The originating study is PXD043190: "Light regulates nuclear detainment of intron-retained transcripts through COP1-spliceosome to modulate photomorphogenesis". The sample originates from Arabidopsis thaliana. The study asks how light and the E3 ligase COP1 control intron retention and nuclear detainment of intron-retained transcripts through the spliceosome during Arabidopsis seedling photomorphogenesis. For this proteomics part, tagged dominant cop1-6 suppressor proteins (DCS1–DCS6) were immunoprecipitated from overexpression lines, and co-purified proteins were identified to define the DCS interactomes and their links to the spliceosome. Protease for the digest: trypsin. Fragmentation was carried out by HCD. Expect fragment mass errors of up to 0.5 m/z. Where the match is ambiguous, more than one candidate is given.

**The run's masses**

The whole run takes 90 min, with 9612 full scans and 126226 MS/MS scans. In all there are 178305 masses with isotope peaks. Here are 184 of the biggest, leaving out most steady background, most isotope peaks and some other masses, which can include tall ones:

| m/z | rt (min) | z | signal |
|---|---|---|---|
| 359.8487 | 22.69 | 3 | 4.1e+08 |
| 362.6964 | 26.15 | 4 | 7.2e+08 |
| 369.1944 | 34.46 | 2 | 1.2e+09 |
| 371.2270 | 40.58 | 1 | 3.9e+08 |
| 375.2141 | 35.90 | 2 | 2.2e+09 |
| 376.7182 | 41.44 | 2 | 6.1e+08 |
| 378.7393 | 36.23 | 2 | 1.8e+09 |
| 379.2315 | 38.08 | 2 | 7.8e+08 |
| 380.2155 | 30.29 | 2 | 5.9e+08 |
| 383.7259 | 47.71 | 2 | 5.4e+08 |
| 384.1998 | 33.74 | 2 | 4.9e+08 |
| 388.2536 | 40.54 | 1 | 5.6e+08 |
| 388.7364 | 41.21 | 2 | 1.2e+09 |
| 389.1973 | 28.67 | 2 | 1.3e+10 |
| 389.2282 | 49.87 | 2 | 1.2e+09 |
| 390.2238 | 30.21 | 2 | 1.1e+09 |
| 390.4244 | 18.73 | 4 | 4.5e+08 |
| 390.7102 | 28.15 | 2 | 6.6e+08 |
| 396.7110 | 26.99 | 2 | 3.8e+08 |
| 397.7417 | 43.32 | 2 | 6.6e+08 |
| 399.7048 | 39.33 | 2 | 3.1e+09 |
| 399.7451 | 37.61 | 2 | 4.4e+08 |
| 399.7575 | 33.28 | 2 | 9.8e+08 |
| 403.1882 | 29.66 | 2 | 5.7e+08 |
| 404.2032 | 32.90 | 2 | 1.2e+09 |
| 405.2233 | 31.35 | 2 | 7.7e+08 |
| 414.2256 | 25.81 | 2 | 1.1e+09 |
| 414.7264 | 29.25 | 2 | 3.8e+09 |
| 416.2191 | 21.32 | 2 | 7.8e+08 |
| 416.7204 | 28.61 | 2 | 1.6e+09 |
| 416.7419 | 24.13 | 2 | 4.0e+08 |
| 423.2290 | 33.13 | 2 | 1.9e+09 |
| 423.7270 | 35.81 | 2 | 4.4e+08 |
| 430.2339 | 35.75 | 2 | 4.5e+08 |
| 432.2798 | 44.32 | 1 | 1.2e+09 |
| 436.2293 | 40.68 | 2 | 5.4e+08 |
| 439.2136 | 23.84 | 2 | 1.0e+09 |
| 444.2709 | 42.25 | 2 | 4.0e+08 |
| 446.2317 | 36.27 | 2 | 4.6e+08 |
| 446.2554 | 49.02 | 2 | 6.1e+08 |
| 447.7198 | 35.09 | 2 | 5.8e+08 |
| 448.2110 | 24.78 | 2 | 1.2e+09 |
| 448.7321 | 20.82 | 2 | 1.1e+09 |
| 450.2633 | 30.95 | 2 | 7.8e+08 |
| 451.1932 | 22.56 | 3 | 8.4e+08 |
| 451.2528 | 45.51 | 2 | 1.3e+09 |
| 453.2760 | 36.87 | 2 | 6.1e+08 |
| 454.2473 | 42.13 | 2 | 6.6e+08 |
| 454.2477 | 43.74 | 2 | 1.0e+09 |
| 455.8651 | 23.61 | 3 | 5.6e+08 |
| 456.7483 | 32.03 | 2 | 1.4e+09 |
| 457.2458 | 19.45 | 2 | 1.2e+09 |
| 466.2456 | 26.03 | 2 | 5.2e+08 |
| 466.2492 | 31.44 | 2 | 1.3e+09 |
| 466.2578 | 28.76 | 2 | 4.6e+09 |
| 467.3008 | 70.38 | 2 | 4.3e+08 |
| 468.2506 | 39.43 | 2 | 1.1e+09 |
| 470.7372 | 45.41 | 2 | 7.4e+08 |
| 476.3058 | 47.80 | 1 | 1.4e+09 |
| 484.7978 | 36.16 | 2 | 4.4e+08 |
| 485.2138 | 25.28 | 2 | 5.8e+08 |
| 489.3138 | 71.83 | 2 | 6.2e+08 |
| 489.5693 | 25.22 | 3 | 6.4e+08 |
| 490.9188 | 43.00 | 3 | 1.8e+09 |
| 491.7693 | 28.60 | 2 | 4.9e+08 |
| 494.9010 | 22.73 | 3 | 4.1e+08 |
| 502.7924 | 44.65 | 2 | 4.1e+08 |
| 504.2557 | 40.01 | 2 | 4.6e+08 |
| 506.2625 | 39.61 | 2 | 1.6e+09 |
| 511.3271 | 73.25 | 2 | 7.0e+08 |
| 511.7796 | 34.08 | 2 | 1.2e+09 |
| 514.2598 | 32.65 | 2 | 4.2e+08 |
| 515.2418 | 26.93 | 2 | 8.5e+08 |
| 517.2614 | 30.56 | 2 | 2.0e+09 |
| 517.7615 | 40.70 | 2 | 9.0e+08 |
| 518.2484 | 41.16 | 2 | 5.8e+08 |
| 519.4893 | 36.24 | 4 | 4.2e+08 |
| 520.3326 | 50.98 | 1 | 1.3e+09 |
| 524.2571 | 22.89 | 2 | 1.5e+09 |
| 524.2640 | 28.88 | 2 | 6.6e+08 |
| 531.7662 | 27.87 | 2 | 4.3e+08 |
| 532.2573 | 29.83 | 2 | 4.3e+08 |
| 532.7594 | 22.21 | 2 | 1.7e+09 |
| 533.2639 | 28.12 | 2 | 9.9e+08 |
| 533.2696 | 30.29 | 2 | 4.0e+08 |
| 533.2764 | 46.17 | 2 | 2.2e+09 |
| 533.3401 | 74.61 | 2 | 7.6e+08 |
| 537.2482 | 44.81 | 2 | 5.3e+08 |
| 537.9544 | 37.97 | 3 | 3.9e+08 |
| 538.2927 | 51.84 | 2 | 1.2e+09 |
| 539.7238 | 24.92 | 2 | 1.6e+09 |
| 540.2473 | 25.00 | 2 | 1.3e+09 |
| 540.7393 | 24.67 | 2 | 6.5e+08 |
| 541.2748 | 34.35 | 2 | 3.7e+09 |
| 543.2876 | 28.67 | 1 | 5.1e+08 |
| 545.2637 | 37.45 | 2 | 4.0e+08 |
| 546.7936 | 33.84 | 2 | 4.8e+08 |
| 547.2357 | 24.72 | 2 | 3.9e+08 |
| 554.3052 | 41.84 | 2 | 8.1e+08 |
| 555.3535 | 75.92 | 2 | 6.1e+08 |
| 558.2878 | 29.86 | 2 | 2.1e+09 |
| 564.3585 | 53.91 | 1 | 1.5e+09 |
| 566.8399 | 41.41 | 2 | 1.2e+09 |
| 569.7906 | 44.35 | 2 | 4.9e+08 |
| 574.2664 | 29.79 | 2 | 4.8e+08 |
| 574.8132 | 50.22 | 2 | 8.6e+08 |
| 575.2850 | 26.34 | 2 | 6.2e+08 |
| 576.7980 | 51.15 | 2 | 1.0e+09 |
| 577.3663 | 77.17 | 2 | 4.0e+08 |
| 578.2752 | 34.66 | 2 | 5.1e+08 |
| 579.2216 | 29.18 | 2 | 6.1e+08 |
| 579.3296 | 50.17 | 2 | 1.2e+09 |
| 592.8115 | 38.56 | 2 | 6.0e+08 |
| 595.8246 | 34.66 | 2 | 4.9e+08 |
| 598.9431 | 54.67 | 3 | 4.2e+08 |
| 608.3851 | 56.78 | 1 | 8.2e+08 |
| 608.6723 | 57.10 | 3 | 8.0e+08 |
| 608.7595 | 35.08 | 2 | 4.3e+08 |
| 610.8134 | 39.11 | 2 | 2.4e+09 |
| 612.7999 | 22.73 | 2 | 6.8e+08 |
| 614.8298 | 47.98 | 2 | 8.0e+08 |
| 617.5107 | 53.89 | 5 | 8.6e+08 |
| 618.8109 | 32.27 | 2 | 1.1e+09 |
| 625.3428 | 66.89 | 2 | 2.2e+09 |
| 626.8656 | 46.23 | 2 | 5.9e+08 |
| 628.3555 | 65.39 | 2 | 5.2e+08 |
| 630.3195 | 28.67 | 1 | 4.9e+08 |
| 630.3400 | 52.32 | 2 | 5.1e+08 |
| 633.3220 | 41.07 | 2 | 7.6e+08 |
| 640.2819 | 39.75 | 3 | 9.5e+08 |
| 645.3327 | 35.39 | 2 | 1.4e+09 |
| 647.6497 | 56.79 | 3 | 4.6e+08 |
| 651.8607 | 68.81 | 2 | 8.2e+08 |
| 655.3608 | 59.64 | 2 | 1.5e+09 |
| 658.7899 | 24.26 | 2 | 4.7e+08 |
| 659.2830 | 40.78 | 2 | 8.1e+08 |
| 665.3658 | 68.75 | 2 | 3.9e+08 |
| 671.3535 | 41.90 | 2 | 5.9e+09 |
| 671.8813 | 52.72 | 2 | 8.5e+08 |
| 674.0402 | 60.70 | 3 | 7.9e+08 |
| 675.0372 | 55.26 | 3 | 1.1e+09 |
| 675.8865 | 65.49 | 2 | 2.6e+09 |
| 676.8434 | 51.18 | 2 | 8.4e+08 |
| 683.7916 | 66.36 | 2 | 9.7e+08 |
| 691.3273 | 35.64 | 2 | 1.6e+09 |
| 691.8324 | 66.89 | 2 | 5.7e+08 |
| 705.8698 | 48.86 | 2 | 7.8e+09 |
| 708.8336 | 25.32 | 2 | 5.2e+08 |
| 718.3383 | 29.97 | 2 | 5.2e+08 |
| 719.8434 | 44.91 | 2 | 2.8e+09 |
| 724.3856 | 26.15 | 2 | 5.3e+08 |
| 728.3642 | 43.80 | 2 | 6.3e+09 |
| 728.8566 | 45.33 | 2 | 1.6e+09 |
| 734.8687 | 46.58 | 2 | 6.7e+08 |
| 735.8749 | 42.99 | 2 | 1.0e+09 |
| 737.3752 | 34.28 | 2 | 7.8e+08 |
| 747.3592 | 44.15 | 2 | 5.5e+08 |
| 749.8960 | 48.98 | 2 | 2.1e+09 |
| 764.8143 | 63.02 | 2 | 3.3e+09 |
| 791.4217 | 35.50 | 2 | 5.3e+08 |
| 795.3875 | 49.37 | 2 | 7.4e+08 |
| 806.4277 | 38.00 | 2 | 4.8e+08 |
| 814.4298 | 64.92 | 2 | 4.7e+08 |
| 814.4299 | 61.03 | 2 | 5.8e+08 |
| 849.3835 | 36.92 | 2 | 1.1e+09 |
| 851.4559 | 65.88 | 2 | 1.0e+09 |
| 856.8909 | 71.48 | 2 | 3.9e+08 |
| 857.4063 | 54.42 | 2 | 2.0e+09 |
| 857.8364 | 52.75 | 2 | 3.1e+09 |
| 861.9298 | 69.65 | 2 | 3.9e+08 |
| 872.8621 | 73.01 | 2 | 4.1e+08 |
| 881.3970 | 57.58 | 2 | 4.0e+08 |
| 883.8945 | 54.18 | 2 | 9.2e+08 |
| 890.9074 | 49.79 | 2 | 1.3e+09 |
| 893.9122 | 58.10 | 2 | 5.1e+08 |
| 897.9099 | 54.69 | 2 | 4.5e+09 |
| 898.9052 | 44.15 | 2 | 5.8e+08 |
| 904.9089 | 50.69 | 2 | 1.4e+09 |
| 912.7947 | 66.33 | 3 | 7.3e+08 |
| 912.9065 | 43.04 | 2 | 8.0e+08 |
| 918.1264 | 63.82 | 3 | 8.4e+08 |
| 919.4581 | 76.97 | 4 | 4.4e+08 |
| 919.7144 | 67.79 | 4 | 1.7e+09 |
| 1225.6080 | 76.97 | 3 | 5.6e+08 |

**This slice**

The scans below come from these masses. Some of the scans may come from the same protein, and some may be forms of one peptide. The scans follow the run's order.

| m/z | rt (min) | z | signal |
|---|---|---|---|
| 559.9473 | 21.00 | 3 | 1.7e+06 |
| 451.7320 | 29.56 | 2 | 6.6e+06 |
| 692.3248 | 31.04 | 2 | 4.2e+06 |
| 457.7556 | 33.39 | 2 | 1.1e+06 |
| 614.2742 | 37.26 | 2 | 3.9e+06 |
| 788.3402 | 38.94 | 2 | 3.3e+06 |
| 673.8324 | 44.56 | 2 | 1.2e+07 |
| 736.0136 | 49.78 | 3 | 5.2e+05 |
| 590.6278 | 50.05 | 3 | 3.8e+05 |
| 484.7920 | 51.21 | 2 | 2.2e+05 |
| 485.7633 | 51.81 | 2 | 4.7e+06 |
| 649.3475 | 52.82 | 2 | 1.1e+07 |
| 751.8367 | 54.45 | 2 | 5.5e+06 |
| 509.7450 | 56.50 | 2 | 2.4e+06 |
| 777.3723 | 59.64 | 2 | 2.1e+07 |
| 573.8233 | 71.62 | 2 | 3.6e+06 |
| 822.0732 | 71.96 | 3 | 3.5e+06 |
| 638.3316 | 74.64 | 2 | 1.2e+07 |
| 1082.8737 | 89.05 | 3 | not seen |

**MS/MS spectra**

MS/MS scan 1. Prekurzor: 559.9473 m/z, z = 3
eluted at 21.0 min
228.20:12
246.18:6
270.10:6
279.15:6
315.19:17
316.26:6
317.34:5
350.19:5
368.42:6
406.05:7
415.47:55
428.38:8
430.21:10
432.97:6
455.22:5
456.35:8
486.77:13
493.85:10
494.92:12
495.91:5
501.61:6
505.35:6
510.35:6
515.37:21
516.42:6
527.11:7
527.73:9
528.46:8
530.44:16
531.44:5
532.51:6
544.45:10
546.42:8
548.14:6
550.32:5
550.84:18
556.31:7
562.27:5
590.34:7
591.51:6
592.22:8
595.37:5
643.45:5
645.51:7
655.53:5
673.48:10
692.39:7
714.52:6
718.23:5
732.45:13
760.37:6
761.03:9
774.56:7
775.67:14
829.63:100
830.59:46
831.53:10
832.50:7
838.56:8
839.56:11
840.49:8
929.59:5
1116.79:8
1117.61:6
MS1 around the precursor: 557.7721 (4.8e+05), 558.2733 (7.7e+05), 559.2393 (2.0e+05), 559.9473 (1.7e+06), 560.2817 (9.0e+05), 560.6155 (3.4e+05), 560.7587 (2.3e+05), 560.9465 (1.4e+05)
Annotated peaks:
y5	530.44
y6	645.51
y7	732.45
y8	829.63
y8²⁺	415.47
y10²⁺	515.37
y11	1116.79
y16²⁺	760.37
b3	246.18
b7	562.27
y7-H2O	714.52
b3-H2O	228.20
b7-H2O	544.45
y3 or b4-H2O	315.19
y14²⁺ or b15-H2O²⁺	673.48
y5 iso1	531.44
y8 iso1	830.59
y11 iso1	1117.61
Peptide: ASSSASASTVPSDSKPAK
Reliability: 99%
Source protein: F14L17.11 protein (F14L17.11, Q9M9S8)

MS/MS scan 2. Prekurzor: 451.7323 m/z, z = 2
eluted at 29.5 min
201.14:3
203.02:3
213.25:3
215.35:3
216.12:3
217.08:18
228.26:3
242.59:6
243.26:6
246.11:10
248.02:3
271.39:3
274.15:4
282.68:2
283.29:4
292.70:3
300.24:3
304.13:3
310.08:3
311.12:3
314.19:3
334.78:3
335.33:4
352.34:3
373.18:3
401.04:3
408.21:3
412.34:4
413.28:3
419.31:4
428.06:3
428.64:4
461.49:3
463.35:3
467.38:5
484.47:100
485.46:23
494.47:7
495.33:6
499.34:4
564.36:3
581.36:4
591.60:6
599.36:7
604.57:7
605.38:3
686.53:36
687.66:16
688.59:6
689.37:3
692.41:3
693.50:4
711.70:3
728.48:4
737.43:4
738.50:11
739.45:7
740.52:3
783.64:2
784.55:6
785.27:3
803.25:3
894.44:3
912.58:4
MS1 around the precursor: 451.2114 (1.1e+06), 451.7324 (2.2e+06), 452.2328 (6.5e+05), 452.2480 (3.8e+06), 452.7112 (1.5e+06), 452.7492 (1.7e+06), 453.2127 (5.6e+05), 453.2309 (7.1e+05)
Annotated peaks:
y2	274.15
y4	484.47
y5	599.36
y6	686.53
b2	217.08
b3	304.13
b4	419.31
b7	728.48
y4-NH3	467.38
y5-H2O	581.36
y4 iso1	485.46
y6 iso1	687.66
Peptide: SESDPLVR
Reliability: 99%
Source protein: TBCC domain-containing protein 1 (AXX17_At3g52470, A0A178VHF8)

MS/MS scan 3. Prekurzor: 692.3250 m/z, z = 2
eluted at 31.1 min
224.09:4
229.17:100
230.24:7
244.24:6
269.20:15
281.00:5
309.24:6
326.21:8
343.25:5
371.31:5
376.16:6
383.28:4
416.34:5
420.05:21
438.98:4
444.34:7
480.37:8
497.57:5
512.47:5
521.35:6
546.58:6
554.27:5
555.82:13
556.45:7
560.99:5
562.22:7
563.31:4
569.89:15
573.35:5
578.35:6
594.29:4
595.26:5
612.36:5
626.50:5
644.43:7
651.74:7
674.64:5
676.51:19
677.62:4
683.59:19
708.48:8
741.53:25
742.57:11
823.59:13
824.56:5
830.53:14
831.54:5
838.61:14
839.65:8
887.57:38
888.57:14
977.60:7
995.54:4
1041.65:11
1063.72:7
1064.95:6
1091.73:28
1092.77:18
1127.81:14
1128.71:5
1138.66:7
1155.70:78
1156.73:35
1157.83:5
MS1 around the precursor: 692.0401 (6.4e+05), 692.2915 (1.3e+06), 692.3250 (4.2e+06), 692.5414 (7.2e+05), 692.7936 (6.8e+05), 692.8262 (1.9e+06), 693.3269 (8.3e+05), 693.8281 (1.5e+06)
Annotated peaks:
y2	229.17
y3	343.25
y5	497.57
y8	708.48
b2	244.24
b8	676.51
b10	830.53
b11	887.57
b13	1041.65
b14	1155.70
y4-NH3	383.28
y5-NH3	480.37
b14-NH3	1138.66
parent-H2O²⁺	683.59
b8 iso1	677.62
b10 iso1	831.54
b11 iso1	888.57
b14 iso1	1156.73
Peptide: RSGGGM(+15.99)GGPGGPGNPL
Reliability: 99%
Source protein: ATP-dependent zinc metalloprotease FTSH 2, chloroplastic (FTSH2, O80860)

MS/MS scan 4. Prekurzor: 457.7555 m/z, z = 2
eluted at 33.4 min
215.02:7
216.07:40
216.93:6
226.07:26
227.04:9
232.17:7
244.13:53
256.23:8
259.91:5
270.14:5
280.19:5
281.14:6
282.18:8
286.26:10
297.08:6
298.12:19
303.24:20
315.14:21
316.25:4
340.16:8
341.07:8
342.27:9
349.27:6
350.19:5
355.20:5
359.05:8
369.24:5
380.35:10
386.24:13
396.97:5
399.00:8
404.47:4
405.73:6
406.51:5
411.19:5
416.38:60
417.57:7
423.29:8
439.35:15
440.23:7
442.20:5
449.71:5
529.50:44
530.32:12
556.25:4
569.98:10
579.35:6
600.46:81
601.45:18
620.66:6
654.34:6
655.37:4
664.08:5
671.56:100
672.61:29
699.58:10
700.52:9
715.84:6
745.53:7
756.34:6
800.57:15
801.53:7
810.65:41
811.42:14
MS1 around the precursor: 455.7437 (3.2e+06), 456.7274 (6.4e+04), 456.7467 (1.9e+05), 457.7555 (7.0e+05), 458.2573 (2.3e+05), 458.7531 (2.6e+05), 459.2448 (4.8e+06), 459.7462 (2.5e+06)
Annotated peaks:
y2	232.17
y3	303.24
y4	416.38
y5	529.50
y6	600.46
y7	671.56
y8	800.57
b2	244.13
b3	315.14
b4	386.24
y3-NH3	286.26
b2-H2O	226.07
b3-NH3	298.12
b4-NH3	369.24
a2	216.07
y4 iso1	417.57
y5 iso1	530.32
y6 iso1	601.45
y7 iso1	672.61
y8 iso1	801.53
Peptide: NEAAILAGR
Reliability: 99%
Source protein: ATP-dependent zinc metalloprotease FTSH 2, chloroplastic (FTSH2, O80860) (or a close relative)

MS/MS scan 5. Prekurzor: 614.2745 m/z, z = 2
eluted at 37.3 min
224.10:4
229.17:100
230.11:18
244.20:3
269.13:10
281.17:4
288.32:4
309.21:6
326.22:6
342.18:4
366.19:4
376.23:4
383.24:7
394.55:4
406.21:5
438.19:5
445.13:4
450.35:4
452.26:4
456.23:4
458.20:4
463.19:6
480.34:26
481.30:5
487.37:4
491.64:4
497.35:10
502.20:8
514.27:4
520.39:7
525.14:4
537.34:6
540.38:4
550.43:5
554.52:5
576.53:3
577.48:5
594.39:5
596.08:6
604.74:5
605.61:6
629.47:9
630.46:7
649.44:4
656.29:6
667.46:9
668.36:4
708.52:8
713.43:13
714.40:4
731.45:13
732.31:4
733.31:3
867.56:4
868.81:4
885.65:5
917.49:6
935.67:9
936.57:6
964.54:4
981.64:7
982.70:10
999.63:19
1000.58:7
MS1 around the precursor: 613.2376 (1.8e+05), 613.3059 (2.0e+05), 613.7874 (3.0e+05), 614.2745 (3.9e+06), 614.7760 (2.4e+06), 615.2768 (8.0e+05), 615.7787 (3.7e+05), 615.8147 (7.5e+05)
Compared with scan 3, this peptide measures about 156.10 Da lighter. The peaks in common include that scan's y2, y5 and y8. Moved by the same mass: that scan's b8 to 520.39 (b7 here), b11 to 731.45 (b10 here), b14 to 999.63 (b13 here).
Annotated peaks:
y2	229.17
y5	497.35
y6	554.52
y8	708.52
b5	406.21
b6	463.19
b7	520.39
b10	731.45
b13	999.63
y5-NH3	480.34
y7-NH3	594.39
b9-H2O	656.29
b10-H2O	713.43
b12-H2O	867.56
b13-H2O	981.64
b13-NH3	982.70
y5-NH3 iso1	481.30
b10-H2O iso1	714.40
b10 iso1	732.31
b13 iso1	1000.58
Peptide: SGGGM(+15.99)GGPGGPGNPL
Reliability: 99%
Source protein: ATP-dependent zinc metalloprotease FTSH 2, chloroplastic (FTSH2, O80860)

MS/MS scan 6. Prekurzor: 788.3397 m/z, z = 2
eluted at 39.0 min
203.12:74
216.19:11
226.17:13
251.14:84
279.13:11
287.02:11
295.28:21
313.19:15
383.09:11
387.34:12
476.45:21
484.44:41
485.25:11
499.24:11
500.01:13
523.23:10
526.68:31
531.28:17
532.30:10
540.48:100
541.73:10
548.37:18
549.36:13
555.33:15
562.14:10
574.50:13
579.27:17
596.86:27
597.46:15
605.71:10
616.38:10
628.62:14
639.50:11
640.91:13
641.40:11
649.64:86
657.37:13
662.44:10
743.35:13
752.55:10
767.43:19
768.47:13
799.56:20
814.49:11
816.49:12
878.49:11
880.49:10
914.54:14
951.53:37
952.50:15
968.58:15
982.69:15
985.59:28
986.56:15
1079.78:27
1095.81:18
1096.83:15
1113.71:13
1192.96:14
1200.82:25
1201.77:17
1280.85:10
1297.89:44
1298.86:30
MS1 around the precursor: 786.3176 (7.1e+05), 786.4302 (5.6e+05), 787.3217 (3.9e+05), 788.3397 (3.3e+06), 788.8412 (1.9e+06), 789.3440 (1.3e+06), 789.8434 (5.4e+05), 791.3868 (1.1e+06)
Annotated peaks:
y4	484.44
y5	555.33
y7	799.56
y8	914.54
y9	985.59
y10	1113.71
y11	1200.82
y12	1297.89
y12²⁺	649.64
b2	279.13
b6	662.44
y9-NH3	968.58
b5-NH3	574.50
a2	251.14
y4 iso1	485.25
y9 iso1	986.56
y11 iso1	1201.77
y12 iso1	1298.86
Peptide: FMPSQADDEAHQLS
Reliability: 99%
Source protein: TBCC domain-containing protein 1 (AXX17_At3g52470, A0A178VHF8)

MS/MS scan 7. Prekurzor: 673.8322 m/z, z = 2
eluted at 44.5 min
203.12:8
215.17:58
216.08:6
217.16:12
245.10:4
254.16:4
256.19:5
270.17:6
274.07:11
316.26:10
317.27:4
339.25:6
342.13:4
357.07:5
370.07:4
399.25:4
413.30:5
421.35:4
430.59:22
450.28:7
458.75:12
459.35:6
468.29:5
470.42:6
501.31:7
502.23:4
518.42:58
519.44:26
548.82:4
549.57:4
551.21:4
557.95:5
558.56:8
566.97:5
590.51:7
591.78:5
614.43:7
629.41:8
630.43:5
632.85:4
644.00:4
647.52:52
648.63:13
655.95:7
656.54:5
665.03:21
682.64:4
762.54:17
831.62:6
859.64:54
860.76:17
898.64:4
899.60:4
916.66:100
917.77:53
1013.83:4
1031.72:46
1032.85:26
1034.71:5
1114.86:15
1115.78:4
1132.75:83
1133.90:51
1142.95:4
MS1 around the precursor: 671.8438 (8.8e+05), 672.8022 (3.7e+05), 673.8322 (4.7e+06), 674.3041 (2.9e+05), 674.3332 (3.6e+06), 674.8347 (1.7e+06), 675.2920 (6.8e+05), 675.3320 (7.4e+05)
Annotated peaks: no assignments
Peptide: no peptide assigned

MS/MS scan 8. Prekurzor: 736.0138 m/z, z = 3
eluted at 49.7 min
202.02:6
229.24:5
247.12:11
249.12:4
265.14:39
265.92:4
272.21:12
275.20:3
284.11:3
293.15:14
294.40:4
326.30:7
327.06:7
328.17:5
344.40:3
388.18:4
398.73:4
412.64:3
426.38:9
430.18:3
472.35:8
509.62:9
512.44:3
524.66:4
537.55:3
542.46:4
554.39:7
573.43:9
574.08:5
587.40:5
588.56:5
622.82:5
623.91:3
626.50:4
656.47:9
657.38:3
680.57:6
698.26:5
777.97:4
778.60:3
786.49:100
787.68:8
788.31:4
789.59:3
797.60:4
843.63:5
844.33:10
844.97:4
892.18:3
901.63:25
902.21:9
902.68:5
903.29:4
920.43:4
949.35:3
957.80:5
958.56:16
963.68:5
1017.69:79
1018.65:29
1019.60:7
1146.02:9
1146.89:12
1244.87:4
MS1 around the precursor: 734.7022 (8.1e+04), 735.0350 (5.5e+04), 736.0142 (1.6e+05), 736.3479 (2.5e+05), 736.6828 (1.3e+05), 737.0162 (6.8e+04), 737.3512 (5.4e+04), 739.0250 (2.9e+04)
Annotated peaks:
y2	272.21
y4	472.35
y5	587.40
y8	920.43
y9	1017.69
y9²⁺	509.62
y10²⁺	573.43
y11²⁺	622.82
y12²⁺	680.57
y15²⁺	843.63
b2	293.15
b2-H2O	275.20
a2	265.14
y9 iso1	1018.65
Peptide: EYIDDPNDVKPEGFDSIPR
Reliability: 99%
Source protein: Calreticulin-3 (CRT3, O04153)

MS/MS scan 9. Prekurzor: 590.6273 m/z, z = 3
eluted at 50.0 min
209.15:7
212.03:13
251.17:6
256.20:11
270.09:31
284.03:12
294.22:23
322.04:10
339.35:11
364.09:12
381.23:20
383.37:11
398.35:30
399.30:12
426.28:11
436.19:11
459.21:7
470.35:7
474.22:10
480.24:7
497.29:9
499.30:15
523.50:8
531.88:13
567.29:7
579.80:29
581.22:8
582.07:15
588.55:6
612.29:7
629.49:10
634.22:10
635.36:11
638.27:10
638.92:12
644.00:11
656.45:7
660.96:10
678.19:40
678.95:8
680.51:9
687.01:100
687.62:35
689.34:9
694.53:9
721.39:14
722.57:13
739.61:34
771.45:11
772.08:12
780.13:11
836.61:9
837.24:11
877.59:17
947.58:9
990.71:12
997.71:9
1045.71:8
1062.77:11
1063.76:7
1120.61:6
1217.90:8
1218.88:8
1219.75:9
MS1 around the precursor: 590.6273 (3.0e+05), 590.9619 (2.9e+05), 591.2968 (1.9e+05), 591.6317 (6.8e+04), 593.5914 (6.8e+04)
Annotated peaks:
y2	270.09
y3	383.37
y7	739.61
y9	947.58
y10	1062.77
y10²⁺	531.88
y12³⁺	426.28
y13²⁺	687.01
y14²⁺	780.13
b3	398.35
b11²⁺	588.55
b13²⁺	694.53
y10-NH3	1045.71
y13-H2O²⁺	678.19
b3-NH3	381.23
a6	680.51
b12²⁺ or y12²⁺	638.27
y10 iso1	1063.76
Peptide: NPWPNVDAHSGVLLNH
Reliability: 99%
Source protein: Citrate synthase 4, mitochondrial (CSY4, P20115)

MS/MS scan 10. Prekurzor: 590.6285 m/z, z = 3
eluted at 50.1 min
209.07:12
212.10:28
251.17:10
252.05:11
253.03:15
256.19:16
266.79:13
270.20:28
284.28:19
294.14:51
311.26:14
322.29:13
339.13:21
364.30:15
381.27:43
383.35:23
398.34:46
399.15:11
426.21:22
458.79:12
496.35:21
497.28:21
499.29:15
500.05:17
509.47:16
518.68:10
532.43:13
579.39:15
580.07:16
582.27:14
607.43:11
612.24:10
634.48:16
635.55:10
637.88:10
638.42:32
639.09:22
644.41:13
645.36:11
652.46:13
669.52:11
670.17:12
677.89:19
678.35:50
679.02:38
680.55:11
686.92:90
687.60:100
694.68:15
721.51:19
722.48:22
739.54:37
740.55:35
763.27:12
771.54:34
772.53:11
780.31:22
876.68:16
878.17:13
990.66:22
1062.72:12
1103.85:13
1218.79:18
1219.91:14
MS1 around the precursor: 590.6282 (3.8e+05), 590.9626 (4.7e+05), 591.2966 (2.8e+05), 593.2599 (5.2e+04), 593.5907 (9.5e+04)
The same precursor as scan 9 and at about the same time. The peaks in common include that scan's b13²⁺, y2, y3, y7, y10, y12³⁺, y13²⁺ and y14²⁺.
Annotated peaks:
y2	270.20
y3	383.35
y4	496.35
y6	652.46
y7	739.54
y8	876.68
y10	1062.72
y12³⁺	426.21
y13²⁺	686.92
y14²⁺	780.31
b2	212.10
b3	398.34
b12²⁺	637.88
b13²⁺	694.68
y6-H2O	634.48
y7-H2O	721.51
y7-NH3	722.48
b3-NH3	381.27
b11-H2O²⁺	579.39
b3 iso1	399.15
Peptide: NPWPNVDAHSGVLLNH
Reliability: 99%
Source protein: Citrate synthase 4, mitochondrial (CSY4, P20115)

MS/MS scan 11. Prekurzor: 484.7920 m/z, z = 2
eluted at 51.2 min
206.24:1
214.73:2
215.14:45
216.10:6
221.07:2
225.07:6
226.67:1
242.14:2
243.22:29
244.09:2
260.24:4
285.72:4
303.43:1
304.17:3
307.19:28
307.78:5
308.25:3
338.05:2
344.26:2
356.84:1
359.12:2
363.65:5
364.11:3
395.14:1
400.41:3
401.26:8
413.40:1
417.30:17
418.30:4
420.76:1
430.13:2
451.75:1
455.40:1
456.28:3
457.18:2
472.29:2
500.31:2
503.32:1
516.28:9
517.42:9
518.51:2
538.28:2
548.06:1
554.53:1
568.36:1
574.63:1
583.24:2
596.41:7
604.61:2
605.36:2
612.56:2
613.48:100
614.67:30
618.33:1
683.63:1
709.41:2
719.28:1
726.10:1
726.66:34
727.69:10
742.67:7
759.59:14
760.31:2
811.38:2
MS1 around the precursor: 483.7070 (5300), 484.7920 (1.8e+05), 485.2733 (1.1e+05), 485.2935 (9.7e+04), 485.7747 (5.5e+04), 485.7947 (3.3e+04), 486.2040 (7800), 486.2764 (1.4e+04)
Annotated peaks:
y2	304.17
y3	417.30
y4	516.28
y5	613.48
y5²⁺	307.19
y6	726.66
b2	243.22
y3-NH3	400.41
y5-NH3	596.41
y6-NH3	709.41
b2-H2O	225.07
a2	215.14
y3 iso1	418.30
y5 iso1	614.67
y6 iso1	727.69
Peptide: EILPVLER
Reliability: 99%
Source protein: U-box domain-containing protein 51 (PUB51, Q9FKG5)

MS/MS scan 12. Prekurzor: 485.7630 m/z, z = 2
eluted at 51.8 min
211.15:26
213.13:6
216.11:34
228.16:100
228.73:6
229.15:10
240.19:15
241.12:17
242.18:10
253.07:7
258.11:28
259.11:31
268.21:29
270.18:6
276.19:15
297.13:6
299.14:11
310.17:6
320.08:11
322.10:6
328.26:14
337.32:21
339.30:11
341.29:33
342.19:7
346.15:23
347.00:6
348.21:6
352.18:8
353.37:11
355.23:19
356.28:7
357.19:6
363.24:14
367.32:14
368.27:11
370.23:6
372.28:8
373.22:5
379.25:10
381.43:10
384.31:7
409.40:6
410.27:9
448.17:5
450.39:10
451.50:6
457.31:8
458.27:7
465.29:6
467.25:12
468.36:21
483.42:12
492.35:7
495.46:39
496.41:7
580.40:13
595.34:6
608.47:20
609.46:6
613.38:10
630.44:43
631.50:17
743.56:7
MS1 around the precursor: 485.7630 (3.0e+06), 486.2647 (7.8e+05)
Annotated peaks:
y2	276.19
y3	363.24
y6	630.44
y7	743.56
b2	228.16
b3	341.29
b5	495.46
b6	608.47
y6-NH3	613.38
b2-NH3	211.15
b5 iso1	496.41
b6 iso1	609.46
y6 iso1	631.50
Peptide: VQLPGLSQE
Reliability: 98%
Source protein: ATP-dependent zinc metalloprotease FTSH 2, chloroplastic (FTSH2, O80860) (or a close relative)

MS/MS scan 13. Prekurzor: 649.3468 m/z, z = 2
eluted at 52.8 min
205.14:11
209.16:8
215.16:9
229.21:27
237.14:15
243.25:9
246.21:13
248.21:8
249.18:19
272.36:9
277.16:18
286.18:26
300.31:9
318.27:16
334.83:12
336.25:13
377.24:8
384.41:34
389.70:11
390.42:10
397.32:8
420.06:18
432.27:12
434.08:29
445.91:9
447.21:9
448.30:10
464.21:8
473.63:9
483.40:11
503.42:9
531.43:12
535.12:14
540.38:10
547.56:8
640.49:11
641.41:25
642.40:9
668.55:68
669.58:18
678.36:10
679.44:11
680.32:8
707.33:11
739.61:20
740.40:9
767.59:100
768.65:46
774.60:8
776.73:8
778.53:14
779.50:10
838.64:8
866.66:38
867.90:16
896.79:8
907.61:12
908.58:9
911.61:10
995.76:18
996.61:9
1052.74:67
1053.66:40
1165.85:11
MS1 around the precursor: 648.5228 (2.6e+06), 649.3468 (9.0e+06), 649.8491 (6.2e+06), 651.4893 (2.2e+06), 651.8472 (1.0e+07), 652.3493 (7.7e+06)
Annotated peaks:
y2	246.21
y4	432.27
y5	531.43
b2	237.14
b3	336.25
b4	483.40
b5	540.38
b6	668.55
b7	767.59
b7²⁺	384.41
b8	866.66
b8²⁺	434.08
b9	995.76
b10	1052.74
b11	1165.85
b3-H2O	318.27
a7	739.61
a8	838.64
b6 iso1	669.58
b7 iso1	768.65
b9 iso1	996.61
b10 iso1	1053.66
Peptide: HVVFGQVVEGLN
Reliability: 99%
Source protein: Peptidyl-prolyl cis-trans isomerase CYP19-1 (CYP19-1, Q38900)

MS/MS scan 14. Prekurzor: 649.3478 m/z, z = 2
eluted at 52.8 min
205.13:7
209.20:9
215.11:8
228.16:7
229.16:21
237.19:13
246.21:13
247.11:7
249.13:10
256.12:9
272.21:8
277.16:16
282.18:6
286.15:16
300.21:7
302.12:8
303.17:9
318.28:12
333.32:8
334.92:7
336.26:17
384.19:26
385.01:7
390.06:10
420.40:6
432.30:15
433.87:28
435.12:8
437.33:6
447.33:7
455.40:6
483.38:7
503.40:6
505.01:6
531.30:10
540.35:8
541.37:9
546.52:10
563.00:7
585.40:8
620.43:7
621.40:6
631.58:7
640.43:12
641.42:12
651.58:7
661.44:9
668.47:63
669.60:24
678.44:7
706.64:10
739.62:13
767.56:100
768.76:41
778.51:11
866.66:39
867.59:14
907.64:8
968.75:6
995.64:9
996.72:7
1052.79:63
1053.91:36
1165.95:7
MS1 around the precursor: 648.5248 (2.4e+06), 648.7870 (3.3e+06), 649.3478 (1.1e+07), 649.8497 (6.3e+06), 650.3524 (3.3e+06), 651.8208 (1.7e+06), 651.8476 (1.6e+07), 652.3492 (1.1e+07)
The same precursor as scan 13 and at about the same time. Recurring here: that scan's b7, b8, b8²⁺, b9, b10, y2, y4 and y5.
Annotated peaks:
y2	246.21
y3	303.17
y4	432.30
y5	531.30
b2	237.19
b3	336.26
b4	483.38
b5	540.35
b6	668.47
b7	767.56
b8	866.66
b8²⁺	433.87
b9	995.64
b10	1052.79
y2-H2O	228.16
y2-NH3	229.16
y3-NH3	286.15
b3-H2O	318.28
a2	209.20
a4	455.40
b6 iso1	669.60
b8 iso1	867.59
b10 iso1	1053.91
Peptide: HVVFGQVVEGLN
Reliability: 99%
Source protein: Peptidyl-prolyl cis-trans isomerase CYP19-1 (CYP19-1, Q38900)

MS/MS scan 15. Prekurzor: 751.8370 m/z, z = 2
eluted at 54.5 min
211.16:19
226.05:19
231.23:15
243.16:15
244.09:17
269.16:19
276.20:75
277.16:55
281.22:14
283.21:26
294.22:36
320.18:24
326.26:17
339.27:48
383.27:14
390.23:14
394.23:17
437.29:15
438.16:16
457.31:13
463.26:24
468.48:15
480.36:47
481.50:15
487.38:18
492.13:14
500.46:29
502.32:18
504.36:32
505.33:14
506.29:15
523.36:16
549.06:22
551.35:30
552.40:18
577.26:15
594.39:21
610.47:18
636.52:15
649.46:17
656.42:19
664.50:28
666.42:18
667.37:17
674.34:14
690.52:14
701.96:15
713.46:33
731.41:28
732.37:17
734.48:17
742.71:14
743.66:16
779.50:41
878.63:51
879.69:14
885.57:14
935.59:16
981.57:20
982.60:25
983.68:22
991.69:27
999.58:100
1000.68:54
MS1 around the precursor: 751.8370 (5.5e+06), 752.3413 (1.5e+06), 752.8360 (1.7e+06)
Relative to scan 5, this peptide measures about 275.12 Da heavier. Recurring here: scan 5's b6, b10 and b13. Moved by the same mass: that scan's y2 to 504.36 (y4 here).
Annotated peaks:
y2	294.22
y4	504.36
b6	463.26
b9	674.34
b10	731.41
b12	885.57
b13	999.58
y2-H2O	276.20
y4-NH3	487.38
b7-H2O	502.32
b9-H2O	656.42
b10-H2O	713.46
b13-H2O	981.57
a4	231.23
y4 iso1	505.33
b10 iso1	732.37
b13 iso1	1000.68
Peptide: SGGGM(+15.99)GGPGGPGNPLQF
Reliability: 60%
Source protein: ATP-dependent zinc metalloprotease FTSH 2, chloroplastic (FTSH2, O80860), if the peptide is right

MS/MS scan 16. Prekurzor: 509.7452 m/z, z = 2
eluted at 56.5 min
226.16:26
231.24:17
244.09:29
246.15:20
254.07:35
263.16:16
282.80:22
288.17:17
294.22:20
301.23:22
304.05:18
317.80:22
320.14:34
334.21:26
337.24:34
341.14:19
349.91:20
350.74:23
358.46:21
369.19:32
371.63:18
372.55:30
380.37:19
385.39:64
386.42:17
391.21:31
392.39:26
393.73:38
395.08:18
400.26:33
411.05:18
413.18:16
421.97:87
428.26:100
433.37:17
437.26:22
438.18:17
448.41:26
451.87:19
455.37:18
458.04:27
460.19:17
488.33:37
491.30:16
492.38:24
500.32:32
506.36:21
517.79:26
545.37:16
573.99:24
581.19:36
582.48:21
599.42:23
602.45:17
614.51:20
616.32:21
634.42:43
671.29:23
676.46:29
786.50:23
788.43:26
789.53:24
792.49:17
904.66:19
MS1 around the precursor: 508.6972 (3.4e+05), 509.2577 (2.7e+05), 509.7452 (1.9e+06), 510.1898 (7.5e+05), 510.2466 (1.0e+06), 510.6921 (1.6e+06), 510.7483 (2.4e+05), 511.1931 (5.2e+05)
Annotated peaks:
y2	231.24
y3	288.17
y4	385.39
b3	334.21
b4	391.21
b5	506.36
b6	634.42
b8	788.43
b6-H2O	616.32
parent-H2O²⁺	500.32
y4 iso1	386.42
Peptide: DAFGDQPGVL
Reliability: 70%
Source protein: RNA-binding protein CP33, chloroplastic (CP33, Q39061), if the peptide is right

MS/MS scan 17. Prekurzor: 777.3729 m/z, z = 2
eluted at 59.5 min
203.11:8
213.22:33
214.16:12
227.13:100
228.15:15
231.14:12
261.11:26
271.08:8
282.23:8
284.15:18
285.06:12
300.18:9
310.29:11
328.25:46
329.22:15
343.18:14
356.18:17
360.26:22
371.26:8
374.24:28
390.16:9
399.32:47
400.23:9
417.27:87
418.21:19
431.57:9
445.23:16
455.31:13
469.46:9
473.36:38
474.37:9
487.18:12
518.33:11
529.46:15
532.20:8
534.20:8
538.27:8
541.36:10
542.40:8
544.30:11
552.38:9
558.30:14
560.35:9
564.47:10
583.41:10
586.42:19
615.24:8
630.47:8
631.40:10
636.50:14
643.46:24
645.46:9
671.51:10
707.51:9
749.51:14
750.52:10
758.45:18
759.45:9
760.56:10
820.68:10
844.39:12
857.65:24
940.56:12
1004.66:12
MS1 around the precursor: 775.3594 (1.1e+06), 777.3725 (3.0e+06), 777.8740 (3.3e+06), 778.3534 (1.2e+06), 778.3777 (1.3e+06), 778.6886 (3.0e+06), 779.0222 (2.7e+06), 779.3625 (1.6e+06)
Annotated peaks:
y4	417.27
y5	518.33
b2	213.22
b4	473.36
b5	586.42
b6	749.51
b4-H2O	455.31
a4	445.23
y4 iso1	418.21
b4 iso1	474.37
Peptide: IVMELYADTTPETA
Reliability: 99%
Source protein: Peptidyl-prolyl cis-trans isomerase CYP19-1 (CYP19-1, Q38900)

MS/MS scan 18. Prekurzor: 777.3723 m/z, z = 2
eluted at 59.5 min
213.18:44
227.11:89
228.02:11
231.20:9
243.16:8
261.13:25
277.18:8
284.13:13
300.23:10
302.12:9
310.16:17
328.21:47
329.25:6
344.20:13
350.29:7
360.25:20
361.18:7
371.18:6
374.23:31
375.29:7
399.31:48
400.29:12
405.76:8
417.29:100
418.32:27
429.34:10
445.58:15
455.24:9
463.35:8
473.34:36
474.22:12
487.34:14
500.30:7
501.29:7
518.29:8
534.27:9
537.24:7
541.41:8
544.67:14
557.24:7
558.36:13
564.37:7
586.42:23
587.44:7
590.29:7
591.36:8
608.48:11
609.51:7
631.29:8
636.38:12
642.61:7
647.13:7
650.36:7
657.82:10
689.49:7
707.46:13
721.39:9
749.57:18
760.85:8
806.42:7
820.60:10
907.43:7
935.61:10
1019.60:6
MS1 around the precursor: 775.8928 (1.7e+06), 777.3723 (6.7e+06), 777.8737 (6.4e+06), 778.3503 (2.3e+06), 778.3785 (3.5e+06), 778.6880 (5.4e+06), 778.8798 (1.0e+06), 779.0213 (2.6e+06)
The same precursor as scan 17 and at about the same time. Recurring here: that scan's b2, b4, b5, b6, y4 and y5.
Annotated peaks:
y4	417.29
y5	518.29
b2	213.18
b3	344.20
b4	473.34
b5	586.42
b6	749.57
b7	820.60
b8	935.61
y3-H2O	302.12
y4-H2O	399.31
y5-H2O	500.30
y5-NH3	501.29
b4-H2O	455.24
b9-NH3	1019.60
a5	558.36
a6	721.39
y4-H2O iso1	400.29
y4 iso1	418.32
b4 iso1	474.22
b5 iso1	587.44
Peptide: IVMELYADTTPETA
Reliability: 99%
Source protein: Peptidyl-prolyl cis-trans isomerase CYP19-1 (CYP19-1, Q38900)

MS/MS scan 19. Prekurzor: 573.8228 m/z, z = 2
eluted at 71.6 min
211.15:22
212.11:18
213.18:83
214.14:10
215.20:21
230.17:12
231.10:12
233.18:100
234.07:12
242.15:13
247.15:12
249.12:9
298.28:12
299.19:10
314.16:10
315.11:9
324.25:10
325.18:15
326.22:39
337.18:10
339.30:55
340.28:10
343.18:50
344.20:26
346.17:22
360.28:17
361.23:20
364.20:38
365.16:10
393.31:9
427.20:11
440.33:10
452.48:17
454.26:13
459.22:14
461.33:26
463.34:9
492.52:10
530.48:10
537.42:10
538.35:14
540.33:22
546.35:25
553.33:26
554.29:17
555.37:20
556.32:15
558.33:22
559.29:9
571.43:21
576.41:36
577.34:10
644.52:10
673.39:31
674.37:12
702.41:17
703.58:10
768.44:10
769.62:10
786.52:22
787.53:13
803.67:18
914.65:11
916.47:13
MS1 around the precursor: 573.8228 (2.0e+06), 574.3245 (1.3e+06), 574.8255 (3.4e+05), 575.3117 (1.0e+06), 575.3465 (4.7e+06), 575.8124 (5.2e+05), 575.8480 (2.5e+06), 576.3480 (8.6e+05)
Annotated peaks:
y2	233.18
y3	361.23
y5	571.43
b2	213.18
b3	360.28
b4	461.33
b5	576.41
b6	673.39
b7	786.52
y2-H2O	215.20
y5-H2O	553.33
y8-H2O	916.47
b5-H2O	558.33
b7-H2O	768.44
b5-H2O iso1	559.29
b5 iso1	577.34
b6 iso1	674.37
Peptide: LVFTDPIQTL
Reliability: 99%
Source protein: TBCC domain-containing protein 1 (AXX17_At3g52470, A0A178VHF8)

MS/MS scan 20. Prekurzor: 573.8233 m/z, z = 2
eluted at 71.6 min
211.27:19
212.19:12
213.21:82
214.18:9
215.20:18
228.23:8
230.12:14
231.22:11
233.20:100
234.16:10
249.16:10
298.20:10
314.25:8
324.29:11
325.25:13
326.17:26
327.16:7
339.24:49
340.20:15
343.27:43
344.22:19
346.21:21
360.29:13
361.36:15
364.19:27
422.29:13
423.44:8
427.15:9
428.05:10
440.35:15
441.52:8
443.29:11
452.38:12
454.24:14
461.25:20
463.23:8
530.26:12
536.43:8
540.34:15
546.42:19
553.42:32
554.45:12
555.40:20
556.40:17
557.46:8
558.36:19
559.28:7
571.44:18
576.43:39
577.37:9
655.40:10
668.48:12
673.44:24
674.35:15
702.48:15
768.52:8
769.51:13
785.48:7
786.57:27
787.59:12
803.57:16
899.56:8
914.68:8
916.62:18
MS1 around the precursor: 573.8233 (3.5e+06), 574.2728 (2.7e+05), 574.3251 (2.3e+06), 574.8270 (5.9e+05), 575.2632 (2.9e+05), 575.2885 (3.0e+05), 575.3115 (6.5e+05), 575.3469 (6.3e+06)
The same precursor as scan 19 and at about the same time. Shared peaks include that scan's b3, b4, b5, b6, b7, y2, y3 and y5.
Annotated peaks:
y2	233.20
y3	361.36
y5	571.44
b2	213.21
b3	360.29
b4	461.25
b5	576.43
b6	673.44
b7	786.57
y2-H2O	215.20
y6-H2O	668.48
b4-H2O	443.29
b5-H2O	558.36
b6-H2O	655.40
b7-H2O	768.52
b5-H2O iso1	559.28
b5 iso1	577.37
Peptide: LVFTDPIQTL
Reliability: 99%
Source protein: TBCC domain-containing protein 1 (AXX17_At3g52470, A0A178VHF8)

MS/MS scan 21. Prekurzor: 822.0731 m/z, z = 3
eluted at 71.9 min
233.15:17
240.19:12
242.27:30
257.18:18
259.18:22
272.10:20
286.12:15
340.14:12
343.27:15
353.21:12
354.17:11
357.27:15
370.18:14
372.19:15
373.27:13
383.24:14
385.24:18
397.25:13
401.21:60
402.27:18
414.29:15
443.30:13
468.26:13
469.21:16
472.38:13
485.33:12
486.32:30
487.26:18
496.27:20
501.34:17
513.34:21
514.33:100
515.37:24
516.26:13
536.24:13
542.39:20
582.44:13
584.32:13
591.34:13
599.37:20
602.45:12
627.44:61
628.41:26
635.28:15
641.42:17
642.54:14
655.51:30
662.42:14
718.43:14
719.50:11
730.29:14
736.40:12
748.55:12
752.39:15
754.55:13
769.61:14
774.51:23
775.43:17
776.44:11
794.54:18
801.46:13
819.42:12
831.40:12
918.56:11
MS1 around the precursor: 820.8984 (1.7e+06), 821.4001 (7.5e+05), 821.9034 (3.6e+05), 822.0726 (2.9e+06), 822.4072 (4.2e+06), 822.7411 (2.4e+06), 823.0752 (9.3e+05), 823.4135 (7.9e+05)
Annotated peaks: no assignments
Peptide: no peptide assigned

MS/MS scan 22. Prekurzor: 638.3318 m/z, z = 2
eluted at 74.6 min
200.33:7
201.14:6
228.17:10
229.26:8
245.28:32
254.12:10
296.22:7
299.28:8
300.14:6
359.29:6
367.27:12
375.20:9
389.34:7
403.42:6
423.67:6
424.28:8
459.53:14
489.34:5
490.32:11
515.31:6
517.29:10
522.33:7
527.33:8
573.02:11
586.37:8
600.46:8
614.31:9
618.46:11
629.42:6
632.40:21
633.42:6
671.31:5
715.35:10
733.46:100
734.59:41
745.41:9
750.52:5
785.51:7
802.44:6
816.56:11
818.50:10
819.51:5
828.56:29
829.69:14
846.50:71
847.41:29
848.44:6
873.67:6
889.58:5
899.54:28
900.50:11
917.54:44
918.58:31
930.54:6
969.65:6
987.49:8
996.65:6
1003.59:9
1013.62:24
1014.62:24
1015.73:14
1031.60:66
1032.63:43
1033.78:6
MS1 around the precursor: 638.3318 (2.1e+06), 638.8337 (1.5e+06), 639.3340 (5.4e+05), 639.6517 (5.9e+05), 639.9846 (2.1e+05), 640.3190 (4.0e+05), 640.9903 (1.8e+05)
Annotated peaks:
y2	245.28
y3	359.29
y9	873.67
b4	403.42
b5	490.32
b7	618.46
b8	733.46
b9	846.50
b10	917.54
b11	1031.60
b7-H2O	600.46
b8-H2O	715.35
b9-H2O	828.56
b10-H2O	899.54
b11-H2O	1013.62
b11-NH3	1014.62
a3	228.17
a4	375.20
a9	818.50
a10	889.58
y10-NH3 or a11	1003.59
parent-H2O²⁺	629.42
b8 iso1	734.59
b9-H2O iso1	829.69
b9 iso1	847.41
b10-H2O iso1	900.50
b10 iso1	918.58
b11-NH3 iso1	1015.73
b11 iso1	1032.63
Peptide: TPGFSGADLANLL
Reliability: 99%
Source protein: ATP-dependent zinc metalloprotease FTSH 2, chloroplastic (FTSH2, O80860) (or a close relative)

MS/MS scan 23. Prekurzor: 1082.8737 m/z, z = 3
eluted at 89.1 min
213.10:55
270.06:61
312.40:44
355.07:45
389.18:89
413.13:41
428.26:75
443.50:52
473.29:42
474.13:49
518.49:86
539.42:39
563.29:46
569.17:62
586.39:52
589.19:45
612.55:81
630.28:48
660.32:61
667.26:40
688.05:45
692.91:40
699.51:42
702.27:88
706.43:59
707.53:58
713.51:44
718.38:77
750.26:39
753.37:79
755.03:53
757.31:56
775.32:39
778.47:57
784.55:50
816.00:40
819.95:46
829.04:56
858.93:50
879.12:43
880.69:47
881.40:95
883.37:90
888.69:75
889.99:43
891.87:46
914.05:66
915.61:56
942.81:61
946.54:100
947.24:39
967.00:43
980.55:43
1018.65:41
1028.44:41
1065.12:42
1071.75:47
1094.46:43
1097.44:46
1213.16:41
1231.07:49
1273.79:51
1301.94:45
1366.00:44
Annotated peaks: no assignments
Peptide: no peptide assigned

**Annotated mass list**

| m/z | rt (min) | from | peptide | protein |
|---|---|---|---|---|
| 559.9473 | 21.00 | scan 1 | ASSSASASTVPSDSKPAK | F14L17.11 |
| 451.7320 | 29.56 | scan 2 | SESDPLVR | TBCC domain-containing protein 1 (A0A178VHF8) |
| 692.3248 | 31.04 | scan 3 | RSGGGM(+15.99)GGPGGPGNPL | FTSH2 |
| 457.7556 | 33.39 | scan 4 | NEAAILAGR | FTSH2 (or a close relative) |
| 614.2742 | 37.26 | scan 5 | SGGGM(+15.99)GGPGGPGNPL | FTSH2 |
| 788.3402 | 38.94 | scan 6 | FMPSQADDEAHQLS | TBCC domain-containing protein 1 (A0A178VHF8) |
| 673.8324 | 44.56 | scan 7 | unlabelled | - |
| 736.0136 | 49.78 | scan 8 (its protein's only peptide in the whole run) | EYIDDPNDVKPEGFDSIPR | CRT3 (rests on one peptide) |
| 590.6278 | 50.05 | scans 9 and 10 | NPWPNVDAHSGVLLNH | CSY4 |
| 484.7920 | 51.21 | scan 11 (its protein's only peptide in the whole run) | EILPVLER | PUB51 (rests on one peptide) |
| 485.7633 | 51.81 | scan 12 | VQLPGLSQE | FTSH2 (or a close relative) |
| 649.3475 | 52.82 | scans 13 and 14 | HVVFGQVVEGLN | CYP19-1 |
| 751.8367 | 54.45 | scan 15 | SGGGM(+15.99)GGPGGPGNPLQF (uncertain) | FTSH2, if the peptide is right |
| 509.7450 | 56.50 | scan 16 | DAFGDQPGVL (uncertain) | CP33, if the peptide is right |
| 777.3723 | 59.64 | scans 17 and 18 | IVMELYADTTPETA | CYP19-1 |
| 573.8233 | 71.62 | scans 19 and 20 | LVFTDPIQTL | TBCC domain-containing protein 1 (A0A178VHF8) |
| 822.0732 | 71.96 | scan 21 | unlabelled | - |
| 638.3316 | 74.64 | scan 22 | TPGFSGADLANLL | FTSH2 (or a close relative) |
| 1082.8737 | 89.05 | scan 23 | unlabelled | - |

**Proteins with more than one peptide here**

- Scans 2, 6, 19 and 20: 3 peptides of TBCC domain-containing protein 1 (AXX17_At3g52470, A0A178VHF8). These scans cover residues 48-57, 102-109 and 214-227 of its 880 residues.
- Scans 3, 4, 5, 12 and 22: 5 peptides of ATP-dependent zinc metalloprotease FTSH 2, chloroplastic (FTSH2, O80860). These scans cover residues 136-144, 192-207 and 428-449 of its 695 residues. 3 of the peptides could also come from a close relative. Scan 15 may belong here too.
- Scans 13, 14, 17 and 18: 2 peptides of Peptidyl-prolyl cis-trans isomerase CYP19-1 (CYP19-1, Q38900). These scans cover residues 21-34 and 134-145 of its 173 residues.